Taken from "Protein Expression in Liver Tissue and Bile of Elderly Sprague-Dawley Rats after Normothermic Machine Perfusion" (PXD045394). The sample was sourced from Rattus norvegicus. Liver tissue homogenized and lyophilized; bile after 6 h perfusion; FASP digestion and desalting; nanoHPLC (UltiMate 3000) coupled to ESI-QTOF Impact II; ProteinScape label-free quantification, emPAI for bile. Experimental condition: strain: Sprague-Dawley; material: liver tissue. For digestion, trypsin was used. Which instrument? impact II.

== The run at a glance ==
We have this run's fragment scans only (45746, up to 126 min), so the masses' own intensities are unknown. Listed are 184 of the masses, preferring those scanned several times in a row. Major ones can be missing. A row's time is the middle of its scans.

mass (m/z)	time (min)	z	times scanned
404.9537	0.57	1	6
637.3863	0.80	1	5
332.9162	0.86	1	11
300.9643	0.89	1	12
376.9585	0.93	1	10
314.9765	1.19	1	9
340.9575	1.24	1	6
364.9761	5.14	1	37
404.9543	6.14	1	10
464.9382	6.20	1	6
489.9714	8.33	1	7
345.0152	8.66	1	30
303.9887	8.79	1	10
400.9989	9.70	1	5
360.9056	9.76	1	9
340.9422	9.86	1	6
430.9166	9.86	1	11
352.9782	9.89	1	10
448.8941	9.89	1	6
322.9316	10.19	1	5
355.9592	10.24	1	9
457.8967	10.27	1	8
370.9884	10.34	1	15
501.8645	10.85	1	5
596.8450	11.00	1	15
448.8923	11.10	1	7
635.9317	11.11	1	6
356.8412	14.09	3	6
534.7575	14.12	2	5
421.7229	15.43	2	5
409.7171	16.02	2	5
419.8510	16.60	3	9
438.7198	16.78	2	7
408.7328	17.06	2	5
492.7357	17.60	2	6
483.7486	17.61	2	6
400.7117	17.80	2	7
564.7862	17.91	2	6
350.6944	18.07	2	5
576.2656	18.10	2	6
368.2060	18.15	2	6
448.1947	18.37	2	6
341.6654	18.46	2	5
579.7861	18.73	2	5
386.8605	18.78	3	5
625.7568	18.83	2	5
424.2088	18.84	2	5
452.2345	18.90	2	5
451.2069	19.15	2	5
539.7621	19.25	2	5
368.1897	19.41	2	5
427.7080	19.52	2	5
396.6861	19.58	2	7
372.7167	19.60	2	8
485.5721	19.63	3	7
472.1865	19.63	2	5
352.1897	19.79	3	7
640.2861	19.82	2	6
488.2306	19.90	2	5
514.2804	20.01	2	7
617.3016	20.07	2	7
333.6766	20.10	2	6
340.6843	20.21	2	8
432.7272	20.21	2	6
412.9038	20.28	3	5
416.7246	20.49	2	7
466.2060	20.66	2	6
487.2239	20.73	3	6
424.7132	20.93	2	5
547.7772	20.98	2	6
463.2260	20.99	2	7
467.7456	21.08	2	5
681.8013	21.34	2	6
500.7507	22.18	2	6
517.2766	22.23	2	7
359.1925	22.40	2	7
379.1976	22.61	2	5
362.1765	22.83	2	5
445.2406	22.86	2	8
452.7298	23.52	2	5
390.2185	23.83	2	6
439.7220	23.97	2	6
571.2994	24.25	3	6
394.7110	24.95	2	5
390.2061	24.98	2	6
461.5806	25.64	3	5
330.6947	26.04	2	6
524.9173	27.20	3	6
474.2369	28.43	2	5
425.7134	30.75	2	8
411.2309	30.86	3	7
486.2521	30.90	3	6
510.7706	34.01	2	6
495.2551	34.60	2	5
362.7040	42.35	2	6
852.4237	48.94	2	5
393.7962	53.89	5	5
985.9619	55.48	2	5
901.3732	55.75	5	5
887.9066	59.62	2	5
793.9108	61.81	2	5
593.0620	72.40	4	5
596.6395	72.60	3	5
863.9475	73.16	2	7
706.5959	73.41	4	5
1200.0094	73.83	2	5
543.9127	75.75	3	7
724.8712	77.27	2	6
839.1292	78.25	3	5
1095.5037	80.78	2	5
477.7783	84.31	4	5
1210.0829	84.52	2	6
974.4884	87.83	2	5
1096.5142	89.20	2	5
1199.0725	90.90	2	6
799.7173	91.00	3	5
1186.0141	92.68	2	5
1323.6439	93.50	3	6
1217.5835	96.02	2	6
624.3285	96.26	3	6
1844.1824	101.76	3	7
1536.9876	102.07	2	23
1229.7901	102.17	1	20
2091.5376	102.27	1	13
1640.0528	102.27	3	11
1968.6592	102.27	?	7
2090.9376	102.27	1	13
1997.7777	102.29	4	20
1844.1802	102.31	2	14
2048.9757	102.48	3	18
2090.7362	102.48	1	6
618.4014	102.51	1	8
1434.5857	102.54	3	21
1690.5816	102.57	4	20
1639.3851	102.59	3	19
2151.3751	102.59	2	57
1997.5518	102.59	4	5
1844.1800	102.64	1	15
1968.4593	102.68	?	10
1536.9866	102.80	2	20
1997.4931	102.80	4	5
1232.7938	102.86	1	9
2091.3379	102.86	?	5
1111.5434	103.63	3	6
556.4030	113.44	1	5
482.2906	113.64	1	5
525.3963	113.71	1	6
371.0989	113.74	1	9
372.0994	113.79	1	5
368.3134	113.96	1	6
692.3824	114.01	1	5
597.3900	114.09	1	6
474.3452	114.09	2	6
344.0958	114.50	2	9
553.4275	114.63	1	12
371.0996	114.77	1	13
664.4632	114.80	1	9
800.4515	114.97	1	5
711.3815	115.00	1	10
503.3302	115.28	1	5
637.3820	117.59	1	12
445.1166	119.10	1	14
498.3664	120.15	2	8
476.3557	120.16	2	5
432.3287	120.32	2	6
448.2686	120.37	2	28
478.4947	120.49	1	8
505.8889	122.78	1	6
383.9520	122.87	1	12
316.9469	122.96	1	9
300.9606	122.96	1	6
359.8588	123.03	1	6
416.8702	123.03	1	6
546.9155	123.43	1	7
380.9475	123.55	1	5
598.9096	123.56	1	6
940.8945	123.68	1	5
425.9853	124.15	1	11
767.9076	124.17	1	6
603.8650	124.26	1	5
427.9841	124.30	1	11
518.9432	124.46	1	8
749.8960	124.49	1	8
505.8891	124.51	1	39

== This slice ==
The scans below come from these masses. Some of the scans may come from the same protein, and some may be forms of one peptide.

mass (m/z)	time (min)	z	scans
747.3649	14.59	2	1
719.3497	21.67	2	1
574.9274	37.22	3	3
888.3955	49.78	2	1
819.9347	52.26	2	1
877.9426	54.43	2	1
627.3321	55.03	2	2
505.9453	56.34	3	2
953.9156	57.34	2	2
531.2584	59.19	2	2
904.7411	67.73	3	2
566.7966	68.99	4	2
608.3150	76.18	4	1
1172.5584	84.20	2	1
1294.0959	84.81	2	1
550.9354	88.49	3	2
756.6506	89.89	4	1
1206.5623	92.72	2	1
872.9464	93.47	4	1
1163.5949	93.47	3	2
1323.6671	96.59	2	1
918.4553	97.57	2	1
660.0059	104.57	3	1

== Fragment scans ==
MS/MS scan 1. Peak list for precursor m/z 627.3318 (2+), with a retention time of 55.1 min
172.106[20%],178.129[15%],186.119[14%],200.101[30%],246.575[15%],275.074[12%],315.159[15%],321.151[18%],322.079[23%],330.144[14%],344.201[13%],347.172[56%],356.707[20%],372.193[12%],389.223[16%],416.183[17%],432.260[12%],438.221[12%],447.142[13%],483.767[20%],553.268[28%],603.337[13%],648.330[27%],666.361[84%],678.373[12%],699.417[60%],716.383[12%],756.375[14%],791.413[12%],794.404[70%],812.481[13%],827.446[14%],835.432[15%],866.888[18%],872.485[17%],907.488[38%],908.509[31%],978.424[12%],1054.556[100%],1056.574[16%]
Assignment: AQFLQLSQYR, probability 0.99
Protein: GDH/6PGL endoplasmic bifunctional protein (H6pd, A6IUC4)
Peak identities:
172.106  a2
200.101  b2
321.151  y2-NH3
330.144  b3-NH3
347.172  b3
553.268  y4
648.330  y5-H2O
666.361  y5
794.404  y6
907.488  y7
1054.556  y8

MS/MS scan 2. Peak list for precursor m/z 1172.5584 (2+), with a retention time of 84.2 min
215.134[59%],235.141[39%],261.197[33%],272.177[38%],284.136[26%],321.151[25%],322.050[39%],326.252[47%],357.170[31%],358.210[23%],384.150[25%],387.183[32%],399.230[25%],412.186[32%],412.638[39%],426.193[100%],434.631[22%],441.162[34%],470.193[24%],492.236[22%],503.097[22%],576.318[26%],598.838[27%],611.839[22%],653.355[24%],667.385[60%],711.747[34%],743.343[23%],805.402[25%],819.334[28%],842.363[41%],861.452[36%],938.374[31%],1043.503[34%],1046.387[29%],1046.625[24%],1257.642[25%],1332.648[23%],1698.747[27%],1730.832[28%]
Assignment: none found

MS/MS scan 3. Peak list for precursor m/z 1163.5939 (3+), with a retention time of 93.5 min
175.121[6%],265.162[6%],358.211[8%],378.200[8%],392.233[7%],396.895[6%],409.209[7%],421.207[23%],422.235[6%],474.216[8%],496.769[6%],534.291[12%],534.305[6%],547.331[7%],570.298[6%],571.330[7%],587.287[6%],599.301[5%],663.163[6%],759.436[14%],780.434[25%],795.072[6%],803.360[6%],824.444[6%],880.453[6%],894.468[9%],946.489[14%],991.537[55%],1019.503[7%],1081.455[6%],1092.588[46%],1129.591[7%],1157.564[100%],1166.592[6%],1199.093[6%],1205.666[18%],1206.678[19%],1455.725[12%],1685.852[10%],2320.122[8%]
Assignment: INSQRPFNAEPPPELLTESYITPNPIFFTR, probability 0.90
Protein: Sulfite oxidase, mitochondrial (Suox, Q07116)
Peak identities:
175.121  y1
358.211  int. PIF
378.200  int. YIT
421.207  int. EPPP
422.235  b7^2
534.291  int. PPPEL
570.298  y4
780.434  y6
894.468  y7
991.537  y8
1092.588  y9
1157.564  b10
1166.592  y20^2
1199.093  b21^2
1205.666  y10
1206.678  y10+i
1685.852  y14

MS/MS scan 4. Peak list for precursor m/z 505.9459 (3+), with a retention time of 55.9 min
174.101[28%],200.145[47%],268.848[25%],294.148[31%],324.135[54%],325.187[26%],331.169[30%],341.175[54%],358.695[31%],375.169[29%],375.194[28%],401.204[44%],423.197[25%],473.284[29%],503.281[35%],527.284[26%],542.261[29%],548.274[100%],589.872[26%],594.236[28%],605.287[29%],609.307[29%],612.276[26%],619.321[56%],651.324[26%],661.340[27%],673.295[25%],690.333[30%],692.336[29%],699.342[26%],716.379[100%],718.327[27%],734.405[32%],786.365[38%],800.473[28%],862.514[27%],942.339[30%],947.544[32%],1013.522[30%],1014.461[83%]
Assignment: NLFKPSLPAQSWK, probability 0.90
Protein: GDH/6PGL endoplasmic bifunctional protein (H6pd, A6IUC4)
Peak identities:
358.695  y6^2
548.274  y4
619.321  y5
699.342  y6-NH3
716.379  y6
800.473  b7
1013.522  y9

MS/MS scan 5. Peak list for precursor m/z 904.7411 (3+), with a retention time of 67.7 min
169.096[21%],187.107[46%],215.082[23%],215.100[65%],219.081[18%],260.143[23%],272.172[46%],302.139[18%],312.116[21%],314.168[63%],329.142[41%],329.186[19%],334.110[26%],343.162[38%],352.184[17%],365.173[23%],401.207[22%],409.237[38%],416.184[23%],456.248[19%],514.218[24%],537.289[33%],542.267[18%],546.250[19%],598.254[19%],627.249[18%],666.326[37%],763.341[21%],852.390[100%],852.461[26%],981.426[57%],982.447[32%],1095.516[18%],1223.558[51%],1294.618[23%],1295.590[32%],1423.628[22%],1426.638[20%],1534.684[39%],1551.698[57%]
Assignment: VDVSMDGGLTWQEAELEGEEQHPR, probability 0.99
Protein: Sulfite oxidase, mitochondrial (Suox, Q07116)
Peak identities:
187.107  a2
215.100  b2
219.081  int. SM
272.172  y2
314.168  b3
329.142  int. QEA
343.162  int. DGGL
401.207  b4
409.237  y3
537.289  y4
666.326  y5
852.390  y7
981.426  y8
1223.558  y10
1294.618  y11
1423.628  y12
1534.684  y13-NH3
1551.698  y13

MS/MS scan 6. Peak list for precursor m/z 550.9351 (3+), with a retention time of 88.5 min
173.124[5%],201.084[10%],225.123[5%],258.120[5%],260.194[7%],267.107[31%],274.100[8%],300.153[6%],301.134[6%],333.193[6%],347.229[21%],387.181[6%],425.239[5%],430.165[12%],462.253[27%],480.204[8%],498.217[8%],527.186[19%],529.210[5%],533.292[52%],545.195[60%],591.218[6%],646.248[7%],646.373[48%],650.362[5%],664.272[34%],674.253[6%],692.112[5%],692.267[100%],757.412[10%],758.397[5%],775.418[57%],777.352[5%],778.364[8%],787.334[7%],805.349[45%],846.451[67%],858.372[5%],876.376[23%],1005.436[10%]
Assignment: EHYDFLAELADSLK, probability 0.99
Protein: Metalloreductase STEAP4 (Steap4, Q4V8K1)
Peak identities:
201.084  int. AE
260.194  y2
267.107  b2
274.100  int. ADS
300.153  int. LAD
347.229  y3
430.165  b3
462.253  y4
527.186  b4-H2O
533.292  y5
545.195  b4
646.373  y6
664.272  a5
674.253  b5-H2O
692.267  b5
757.412  y7-H2O
758.397  y7-NH3
775.418  y7
777.352  a6
787.334  b6-H2O
805.349  b6
846.451  y8
858.372  b7-H2O
876.376  b7
1005.436  b8

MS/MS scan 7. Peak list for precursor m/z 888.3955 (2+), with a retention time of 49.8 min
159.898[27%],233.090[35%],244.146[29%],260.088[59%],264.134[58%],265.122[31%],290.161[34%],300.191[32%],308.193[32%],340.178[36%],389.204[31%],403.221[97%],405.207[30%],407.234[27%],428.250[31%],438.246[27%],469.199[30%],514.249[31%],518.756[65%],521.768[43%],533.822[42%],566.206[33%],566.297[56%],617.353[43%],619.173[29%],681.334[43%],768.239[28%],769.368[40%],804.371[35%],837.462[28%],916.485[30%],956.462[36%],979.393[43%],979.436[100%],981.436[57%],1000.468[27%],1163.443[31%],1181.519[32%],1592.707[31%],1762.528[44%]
Assignment: SPPLEASDPYSNDPMR, probability 0.60
Protein: Sulfite oxidase, mitochondrial (Suox, Q07116), if the peptide is right
Peak identities:
264.134  b3-H2O
979.436  y8

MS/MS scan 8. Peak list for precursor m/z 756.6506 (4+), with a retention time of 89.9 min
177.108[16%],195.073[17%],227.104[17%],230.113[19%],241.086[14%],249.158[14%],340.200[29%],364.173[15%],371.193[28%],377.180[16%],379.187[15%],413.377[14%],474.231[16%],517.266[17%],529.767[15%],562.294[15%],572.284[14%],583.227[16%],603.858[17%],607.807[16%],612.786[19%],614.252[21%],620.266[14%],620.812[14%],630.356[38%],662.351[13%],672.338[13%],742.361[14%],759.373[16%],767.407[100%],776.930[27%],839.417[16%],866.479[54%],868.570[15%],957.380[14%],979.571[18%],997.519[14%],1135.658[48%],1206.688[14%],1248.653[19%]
Assignment: QELQKPDGFQSLTPTFAGVLVHIDNLR, probability 0.90
Protein: GDH/6PGL endoplasmic bifunctional protein (H6pd, A6IUC4)
Peak identities:
230.113  a2
241.086  b2-NH3
371.193  b3
377.180  int. TFAG
474.231  int. PTFAG
517.266  y4
603.858  y11^2
620.812  b11-H2O^2
630.356  y5
767.407  y6
839.417  b7
866.479  y7
979.571  y8
1135.658  y10
1206.688  y11

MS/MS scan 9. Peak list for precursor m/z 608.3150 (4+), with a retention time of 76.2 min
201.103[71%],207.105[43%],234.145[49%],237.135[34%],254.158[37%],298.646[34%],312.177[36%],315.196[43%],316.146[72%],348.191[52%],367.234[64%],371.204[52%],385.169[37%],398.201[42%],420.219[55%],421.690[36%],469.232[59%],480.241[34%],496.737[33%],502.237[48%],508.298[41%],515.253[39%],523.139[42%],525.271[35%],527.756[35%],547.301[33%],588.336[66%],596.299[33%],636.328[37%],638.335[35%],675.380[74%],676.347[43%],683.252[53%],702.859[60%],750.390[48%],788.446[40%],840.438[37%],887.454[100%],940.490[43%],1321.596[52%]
Assignment: AAGGPLEPFWALYAVHNQPHVR, probability 0.60
Protein: Sulfite oxidase, mitochondrial (Suox, Q07116), if the peptide is right
Peak identities:
508.298  y4
596.299  b7
750.390  y6
840.438  b9
887.454  y7

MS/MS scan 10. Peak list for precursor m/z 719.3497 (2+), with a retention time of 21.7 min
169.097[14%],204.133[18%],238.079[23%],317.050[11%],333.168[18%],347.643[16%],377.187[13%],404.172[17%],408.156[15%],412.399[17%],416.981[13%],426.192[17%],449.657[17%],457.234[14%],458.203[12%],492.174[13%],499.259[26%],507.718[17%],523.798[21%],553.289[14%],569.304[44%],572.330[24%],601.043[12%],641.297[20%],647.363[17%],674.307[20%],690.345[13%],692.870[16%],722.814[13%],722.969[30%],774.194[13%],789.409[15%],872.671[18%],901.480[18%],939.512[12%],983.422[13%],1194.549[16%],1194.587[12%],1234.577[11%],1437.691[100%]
Assignment: REFTDSQLQEGK, probability 0.90
Protein: Transgelin (Tagln, P31232)
Peak identities:
204.133  y2
641.297  y11^2
789.409  y7
1234.577  b10
1437.691  prec

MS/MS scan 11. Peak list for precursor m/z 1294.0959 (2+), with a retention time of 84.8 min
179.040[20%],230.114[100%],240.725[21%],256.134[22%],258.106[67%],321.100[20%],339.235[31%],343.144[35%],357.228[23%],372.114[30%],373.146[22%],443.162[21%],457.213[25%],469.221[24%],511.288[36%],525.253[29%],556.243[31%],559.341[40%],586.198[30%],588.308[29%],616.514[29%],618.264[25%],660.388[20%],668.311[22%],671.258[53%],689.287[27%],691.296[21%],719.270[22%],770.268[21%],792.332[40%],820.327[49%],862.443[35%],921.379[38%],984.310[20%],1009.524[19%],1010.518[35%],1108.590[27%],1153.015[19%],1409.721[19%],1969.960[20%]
Assignment: TQMQEAMTQEVSDVFSDTTTPIK, probability 0.99
Protein: Vinculin (Vcl, P85972)
Peak identities:
230.114  b2
343.144  b3-H2O
559.341  y5
618.264  b5
660.388  y6
689.287  b6
792.332  a7
820.327  b7
862.443  y8
921.379  b8
1009.524  y9
1108.590  y10
1409.721  y13
1969.960  y18

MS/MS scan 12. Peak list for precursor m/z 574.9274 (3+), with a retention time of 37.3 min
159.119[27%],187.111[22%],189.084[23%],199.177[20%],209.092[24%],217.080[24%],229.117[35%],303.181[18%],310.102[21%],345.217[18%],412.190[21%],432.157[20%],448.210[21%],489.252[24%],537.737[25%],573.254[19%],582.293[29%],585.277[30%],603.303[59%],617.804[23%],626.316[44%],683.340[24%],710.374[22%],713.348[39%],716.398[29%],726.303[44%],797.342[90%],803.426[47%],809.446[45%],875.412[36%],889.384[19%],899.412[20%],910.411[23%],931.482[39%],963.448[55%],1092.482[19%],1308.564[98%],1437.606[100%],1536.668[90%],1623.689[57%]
Assignment: VSVESEESYSHWQR, probability 0.99
Protein: Sulfite oxidase, mitochondrial (Suox, Q07116)
Peak identities:
187.111  b2
217.080  int. ES
229.117  int. VE
303.181  y2
489.252  y3
537.737  y8-H2O^2
626.316  y4
713.348  y5
963.448  y7
1092.482  y8
1308.564  y10
1437.606  y11
1536.668  y12
1623.689  y13

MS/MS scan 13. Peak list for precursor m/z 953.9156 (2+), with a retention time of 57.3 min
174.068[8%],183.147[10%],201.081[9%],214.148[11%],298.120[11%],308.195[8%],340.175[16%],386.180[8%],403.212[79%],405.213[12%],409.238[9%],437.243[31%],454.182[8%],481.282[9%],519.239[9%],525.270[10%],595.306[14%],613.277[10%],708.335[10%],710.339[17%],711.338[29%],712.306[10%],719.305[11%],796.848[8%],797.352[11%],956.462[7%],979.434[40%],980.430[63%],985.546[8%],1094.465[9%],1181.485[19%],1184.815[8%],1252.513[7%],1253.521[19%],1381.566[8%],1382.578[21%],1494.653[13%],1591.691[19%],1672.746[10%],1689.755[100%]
Assignment: MSPPLEASDPYSNDPMR, probability 0.99
Protein: Sulfite oxidase, mitochondrial (Suox, Q07116)
Peak identities:
298.120  b3-H2O
308.195  int. PPL
386.180  y3-NH3
403.212  y3
595.306  int. PPLEAS
708.335  b7-H2O
719.305  y6
979.434  y8
1094.465  y9
1181.485  y10
1252.513  y11
1381.566  y12
1494.653  y13
1591.691  y14

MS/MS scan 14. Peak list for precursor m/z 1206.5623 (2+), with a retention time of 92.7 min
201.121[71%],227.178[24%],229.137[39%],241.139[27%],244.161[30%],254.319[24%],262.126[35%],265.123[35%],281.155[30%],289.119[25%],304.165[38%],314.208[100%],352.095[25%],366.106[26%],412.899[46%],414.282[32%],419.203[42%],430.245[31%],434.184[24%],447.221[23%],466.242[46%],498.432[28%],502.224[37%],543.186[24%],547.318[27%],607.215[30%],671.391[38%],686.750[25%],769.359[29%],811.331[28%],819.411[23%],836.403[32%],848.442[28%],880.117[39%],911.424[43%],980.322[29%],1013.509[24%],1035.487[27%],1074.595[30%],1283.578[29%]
Assignment: no confident match

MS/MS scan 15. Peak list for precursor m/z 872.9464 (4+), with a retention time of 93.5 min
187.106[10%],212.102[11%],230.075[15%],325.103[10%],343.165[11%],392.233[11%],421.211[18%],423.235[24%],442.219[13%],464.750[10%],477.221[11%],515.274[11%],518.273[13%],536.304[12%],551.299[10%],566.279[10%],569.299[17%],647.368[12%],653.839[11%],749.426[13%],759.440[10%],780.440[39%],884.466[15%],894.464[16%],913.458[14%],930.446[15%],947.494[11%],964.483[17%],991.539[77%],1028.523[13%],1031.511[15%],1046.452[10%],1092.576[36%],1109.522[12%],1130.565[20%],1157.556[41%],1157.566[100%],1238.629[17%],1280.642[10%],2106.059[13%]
The same neutral mass as scan 3, in a different charge state and at about the same time. Shared peaks include scan 3's b10, y6, y8 and y9.
Assignment: INSQRPFNAEPPPELLTESYITPNPIFFTR, probability 0.60
Protein: Sulfite oxidase, mitochondrial (Suox, Q07116), if the peptide is right
Peak identities:
421.211  int. EPPP
423.235  y3
515.274  int. RPFN
780.440  y6
991.539  y8
1028.523  b9
1092.576  y9
1157.566  b10

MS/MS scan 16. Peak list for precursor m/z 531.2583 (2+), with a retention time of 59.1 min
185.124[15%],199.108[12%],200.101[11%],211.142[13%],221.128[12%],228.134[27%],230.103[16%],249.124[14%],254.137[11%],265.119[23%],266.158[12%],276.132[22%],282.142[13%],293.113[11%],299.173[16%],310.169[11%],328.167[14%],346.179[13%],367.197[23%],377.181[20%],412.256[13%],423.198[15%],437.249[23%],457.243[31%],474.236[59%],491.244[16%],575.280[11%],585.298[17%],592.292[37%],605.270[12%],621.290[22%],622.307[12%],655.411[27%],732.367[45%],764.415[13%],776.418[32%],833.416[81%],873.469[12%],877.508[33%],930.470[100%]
Assignment: MPTFQFYK, probability 0.99
Protein: Thioredoxin (Txn, P11232)
Peak identities:
377.181  int. TFQ
423.198  int. FQF
457.243  y3
474.236  int. PTFQ
585.298  y4
605.270  b5
732.367  y5
833.416  y6
930.470  y7

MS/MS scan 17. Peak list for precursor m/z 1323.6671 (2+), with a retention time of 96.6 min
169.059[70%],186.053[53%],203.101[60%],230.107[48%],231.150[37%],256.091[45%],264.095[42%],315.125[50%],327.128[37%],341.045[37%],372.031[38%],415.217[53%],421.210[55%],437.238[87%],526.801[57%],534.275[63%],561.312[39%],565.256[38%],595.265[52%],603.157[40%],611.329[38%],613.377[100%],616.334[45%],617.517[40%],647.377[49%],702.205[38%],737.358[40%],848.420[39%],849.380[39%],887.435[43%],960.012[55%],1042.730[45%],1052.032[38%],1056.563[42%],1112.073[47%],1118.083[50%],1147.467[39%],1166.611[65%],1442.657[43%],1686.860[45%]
Assignment: NAEPPPELLTESYITPNPIFFTR, probability 0.40
Protein: Sulfite oxidase, mitochondrial (Suox, Q07116), if the peptide is right
Peak identities:
169.059  b2-NH3
315.125  b3
848.420  b8
1118.083  y19^2
1166.611  y20^2

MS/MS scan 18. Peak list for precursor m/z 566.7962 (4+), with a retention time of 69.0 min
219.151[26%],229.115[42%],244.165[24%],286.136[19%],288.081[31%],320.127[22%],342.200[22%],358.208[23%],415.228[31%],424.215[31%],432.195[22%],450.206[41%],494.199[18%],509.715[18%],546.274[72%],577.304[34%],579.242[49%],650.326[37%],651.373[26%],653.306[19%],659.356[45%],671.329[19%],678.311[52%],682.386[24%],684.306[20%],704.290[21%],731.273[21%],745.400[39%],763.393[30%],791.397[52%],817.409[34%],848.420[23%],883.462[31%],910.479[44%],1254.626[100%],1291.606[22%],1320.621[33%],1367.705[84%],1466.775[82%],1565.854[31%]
Assignment: GLDGDQLVVLTESPFRPHQR, probability 0.90
Protein: GDH/6PGL endoplasmic bifunctional protein (H6pd, A6IUC4)
Peak identities:
286.136  b3
288.081  int. DGD
577.304  y9^2
763.393  int. PFRPHQ
1254.626  y10
1367.705  y11
1466.775  y12
1565.854  y13

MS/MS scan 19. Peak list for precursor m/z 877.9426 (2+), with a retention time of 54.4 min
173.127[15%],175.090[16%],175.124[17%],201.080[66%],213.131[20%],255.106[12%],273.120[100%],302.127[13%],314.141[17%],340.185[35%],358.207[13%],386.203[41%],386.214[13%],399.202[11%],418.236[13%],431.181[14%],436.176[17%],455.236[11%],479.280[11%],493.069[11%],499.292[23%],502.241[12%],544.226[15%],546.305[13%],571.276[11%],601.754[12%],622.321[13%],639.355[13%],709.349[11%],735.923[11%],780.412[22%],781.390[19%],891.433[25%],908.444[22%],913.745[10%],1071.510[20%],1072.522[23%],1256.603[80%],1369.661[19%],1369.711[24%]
Assignment: SNAILGQYQAYSGQVR, probability 0.90
Protein: GDH/6PGL endoplasmic bifunctional protein (H6pd, A6IUC4)
Peak identities:
255.106  b3-H2O
273.120  b3
358.207  a4
386.203  b4
499.292  b5
546.305  y5
780.412  y7
891.433  y8-NH3
908.444  y8
1071.510  y9
1072.522  y9+i
1256.603  y11
1369.711  y12

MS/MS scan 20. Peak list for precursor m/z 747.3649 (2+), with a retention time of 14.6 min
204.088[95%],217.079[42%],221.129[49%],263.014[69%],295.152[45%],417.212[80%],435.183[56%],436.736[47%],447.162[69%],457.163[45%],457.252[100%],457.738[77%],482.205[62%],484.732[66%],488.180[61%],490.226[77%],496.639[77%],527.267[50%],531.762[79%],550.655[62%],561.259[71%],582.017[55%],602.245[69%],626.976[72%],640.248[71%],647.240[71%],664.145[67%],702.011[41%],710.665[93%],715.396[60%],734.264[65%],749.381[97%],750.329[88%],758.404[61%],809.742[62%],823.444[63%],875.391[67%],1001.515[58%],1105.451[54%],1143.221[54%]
Assignment: ESTFSSPAEAALQR, probability 0.35
Protein: 2-(3-amino-3-carboxypropyl)histidine synthase subunit 2 (Dph2, Q568Y2), if the peptide is right
Peak identities:
217.079  b2
758.404  y7

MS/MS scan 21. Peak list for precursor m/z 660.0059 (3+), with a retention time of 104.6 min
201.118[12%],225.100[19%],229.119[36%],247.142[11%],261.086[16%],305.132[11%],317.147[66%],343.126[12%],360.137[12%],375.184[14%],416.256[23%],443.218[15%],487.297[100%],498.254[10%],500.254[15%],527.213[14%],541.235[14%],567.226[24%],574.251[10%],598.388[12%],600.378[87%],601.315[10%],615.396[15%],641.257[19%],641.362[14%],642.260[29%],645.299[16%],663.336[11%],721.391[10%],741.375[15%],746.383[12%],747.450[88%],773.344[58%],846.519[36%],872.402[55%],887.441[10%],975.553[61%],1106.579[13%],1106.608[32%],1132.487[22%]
Assignment: VEVDMAQVMEVFLAQLR, probability 0.99
Protein: GPI-anchor transamidase component PIGS (Pigs, Q5XI31)
Peak identities:
229.119  b2
247.142  int. VF
416.256  y3
443.218  b4
487.297  y4
574.251  b5
600.378  y5
645.299  b6
747.450  y6
773.344  b7
846.519  y7
872.402  b8
975.553  y8
1106.608  y9
1132.487  b10

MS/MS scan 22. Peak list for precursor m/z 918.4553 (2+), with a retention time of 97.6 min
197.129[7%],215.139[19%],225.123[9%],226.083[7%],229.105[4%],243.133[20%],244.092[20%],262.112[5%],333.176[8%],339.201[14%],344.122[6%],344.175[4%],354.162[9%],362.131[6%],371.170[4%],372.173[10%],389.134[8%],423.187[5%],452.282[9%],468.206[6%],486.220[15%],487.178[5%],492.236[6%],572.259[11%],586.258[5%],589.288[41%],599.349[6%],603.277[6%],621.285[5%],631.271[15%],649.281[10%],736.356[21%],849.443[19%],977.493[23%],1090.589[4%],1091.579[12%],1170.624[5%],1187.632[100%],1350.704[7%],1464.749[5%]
Assignment: EIENYPLQLFPMWR, probability 0.99
Protein: Metalloreductase STEAP4 (Steap4, Q4V8K1)
Peak identities:
215.139  a2
225.123  b2-H2O
226.083  int. EN-H2O
243.133  b2
244.092  int. EN
339.201  int. PLQ
344.175  a3
354.162  b3-H2O
372.173  b3
452.282  int. PLQL
468.206  b4-H2O
486.220  b4
492.236  y3
572.259  y4-NH3
589.288  y4
599.349  int. PLQLF
621.285  a5
631.271  b5-H2O
649.281  b5
736.356  y5
849.443  y6
977.493  y7
1090.589  y8
1170.624  y9-NH3
1187.632  y9
1350.704  y10
1464.749  y11

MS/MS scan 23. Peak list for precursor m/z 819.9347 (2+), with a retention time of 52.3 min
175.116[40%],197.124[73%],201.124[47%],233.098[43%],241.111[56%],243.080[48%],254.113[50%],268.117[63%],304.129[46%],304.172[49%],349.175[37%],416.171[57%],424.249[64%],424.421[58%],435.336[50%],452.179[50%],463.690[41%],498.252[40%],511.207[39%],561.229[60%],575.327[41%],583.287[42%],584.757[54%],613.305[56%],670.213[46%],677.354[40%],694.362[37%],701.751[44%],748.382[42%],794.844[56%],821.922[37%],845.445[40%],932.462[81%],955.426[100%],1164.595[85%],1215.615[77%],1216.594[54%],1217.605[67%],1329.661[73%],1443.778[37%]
Assignment: VPLNPSVSPTETELR, probability 0.90
Protein: NXPE family member 4 (Nxpe4, Q5XI89)
Peak identities:
175.116  y1
197.124  b2
424.249  b4
748.382  y6
845.445  y7
932.462  y8
1215.615  y11
1329.661  y12

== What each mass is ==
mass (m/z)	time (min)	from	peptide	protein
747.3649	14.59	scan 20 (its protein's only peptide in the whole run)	ESTFSSPAEAALQR (only a guess)	Dph2, if the peptide is right (rests on one peptide)
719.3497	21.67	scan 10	REFTDSQLQEGK	Tagln
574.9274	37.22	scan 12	VSVESEESYSHWQR	Suox
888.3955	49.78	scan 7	SPPLEASDPYSNDPMR (uncertain)	Suox, if the peptide is right
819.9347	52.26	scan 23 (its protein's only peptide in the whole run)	VPLNPSVSPTETELR	Nxpe4 (rests on one peptide)
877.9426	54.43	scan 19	SNAILGQYQAYSGQVR	H6pd
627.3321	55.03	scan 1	AQFLQLSQYR	H6pd
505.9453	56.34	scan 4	NLFKPSLPAQSWK	H6pd
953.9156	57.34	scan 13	MSPPLEASDPYSNDPMR	Suox
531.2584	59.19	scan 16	MPTFQFYK	Txn
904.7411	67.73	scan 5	VDVSMDGGLTWQEAELEGEEQHPR	Suox
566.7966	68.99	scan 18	GLDGDQLVVLTESPFRPHQR	H6pd
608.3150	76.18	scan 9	AAGGPLEPFWALYAVHNQPHVR (uncertain)	Suox, if the peptide is right
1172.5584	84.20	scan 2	no label	-
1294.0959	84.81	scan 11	TQMQEAMTQEVSDVFSDTTTPIK	Vcl
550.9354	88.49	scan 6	EHYDFLAELADSLK	Steap4
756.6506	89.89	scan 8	QELQKPDGFQSLTPTFAGVLVHIDNLR	H6pd
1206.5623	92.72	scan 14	no label	-
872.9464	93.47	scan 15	INSQRPFNAEPPPELLTESYITPNPIFFTR (uncertain)	Suox, if the peptide is right
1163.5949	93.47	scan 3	INSQRPFNAEPPPELLTESYITPNPIFFTR	Suox
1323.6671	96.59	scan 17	NAEPPPELLTESYITPNPIFFTR (only a guess)	Suox, if the peptide is right
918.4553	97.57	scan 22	EIENYPLQLFPMWR	Steap4
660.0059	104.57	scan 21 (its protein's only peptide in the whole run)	VEVDMAQVMEVFLAQLR	Pigs (rests on one peptide)

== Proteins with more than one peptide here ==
- Scans 1, 4, 8, 18 and 19: 5 peptides of GDH/6PGL endoplasmic bifunctional protein (H6pd, A6IUC4). These scans cover residues 105-114, 311-353, 422-434 and 715-734 of its 797 residues.
- Scans 3, 5, 12 and 13: 4 peptides of Sulfite oxidase, mitochondrial (Suox, Q07116). These scans cover residues 167-183, 189-218, 385-398 and 461-484 of its 546 residues. Scans 7, 9, 15 and 17 may belong here too.
- Scans 6 and 22: 2 peptides of Metalloreductase STEAP4 (Steap4, Q4V8K1). These scans cover residues 84-97 and 188-201 of its 470 residues.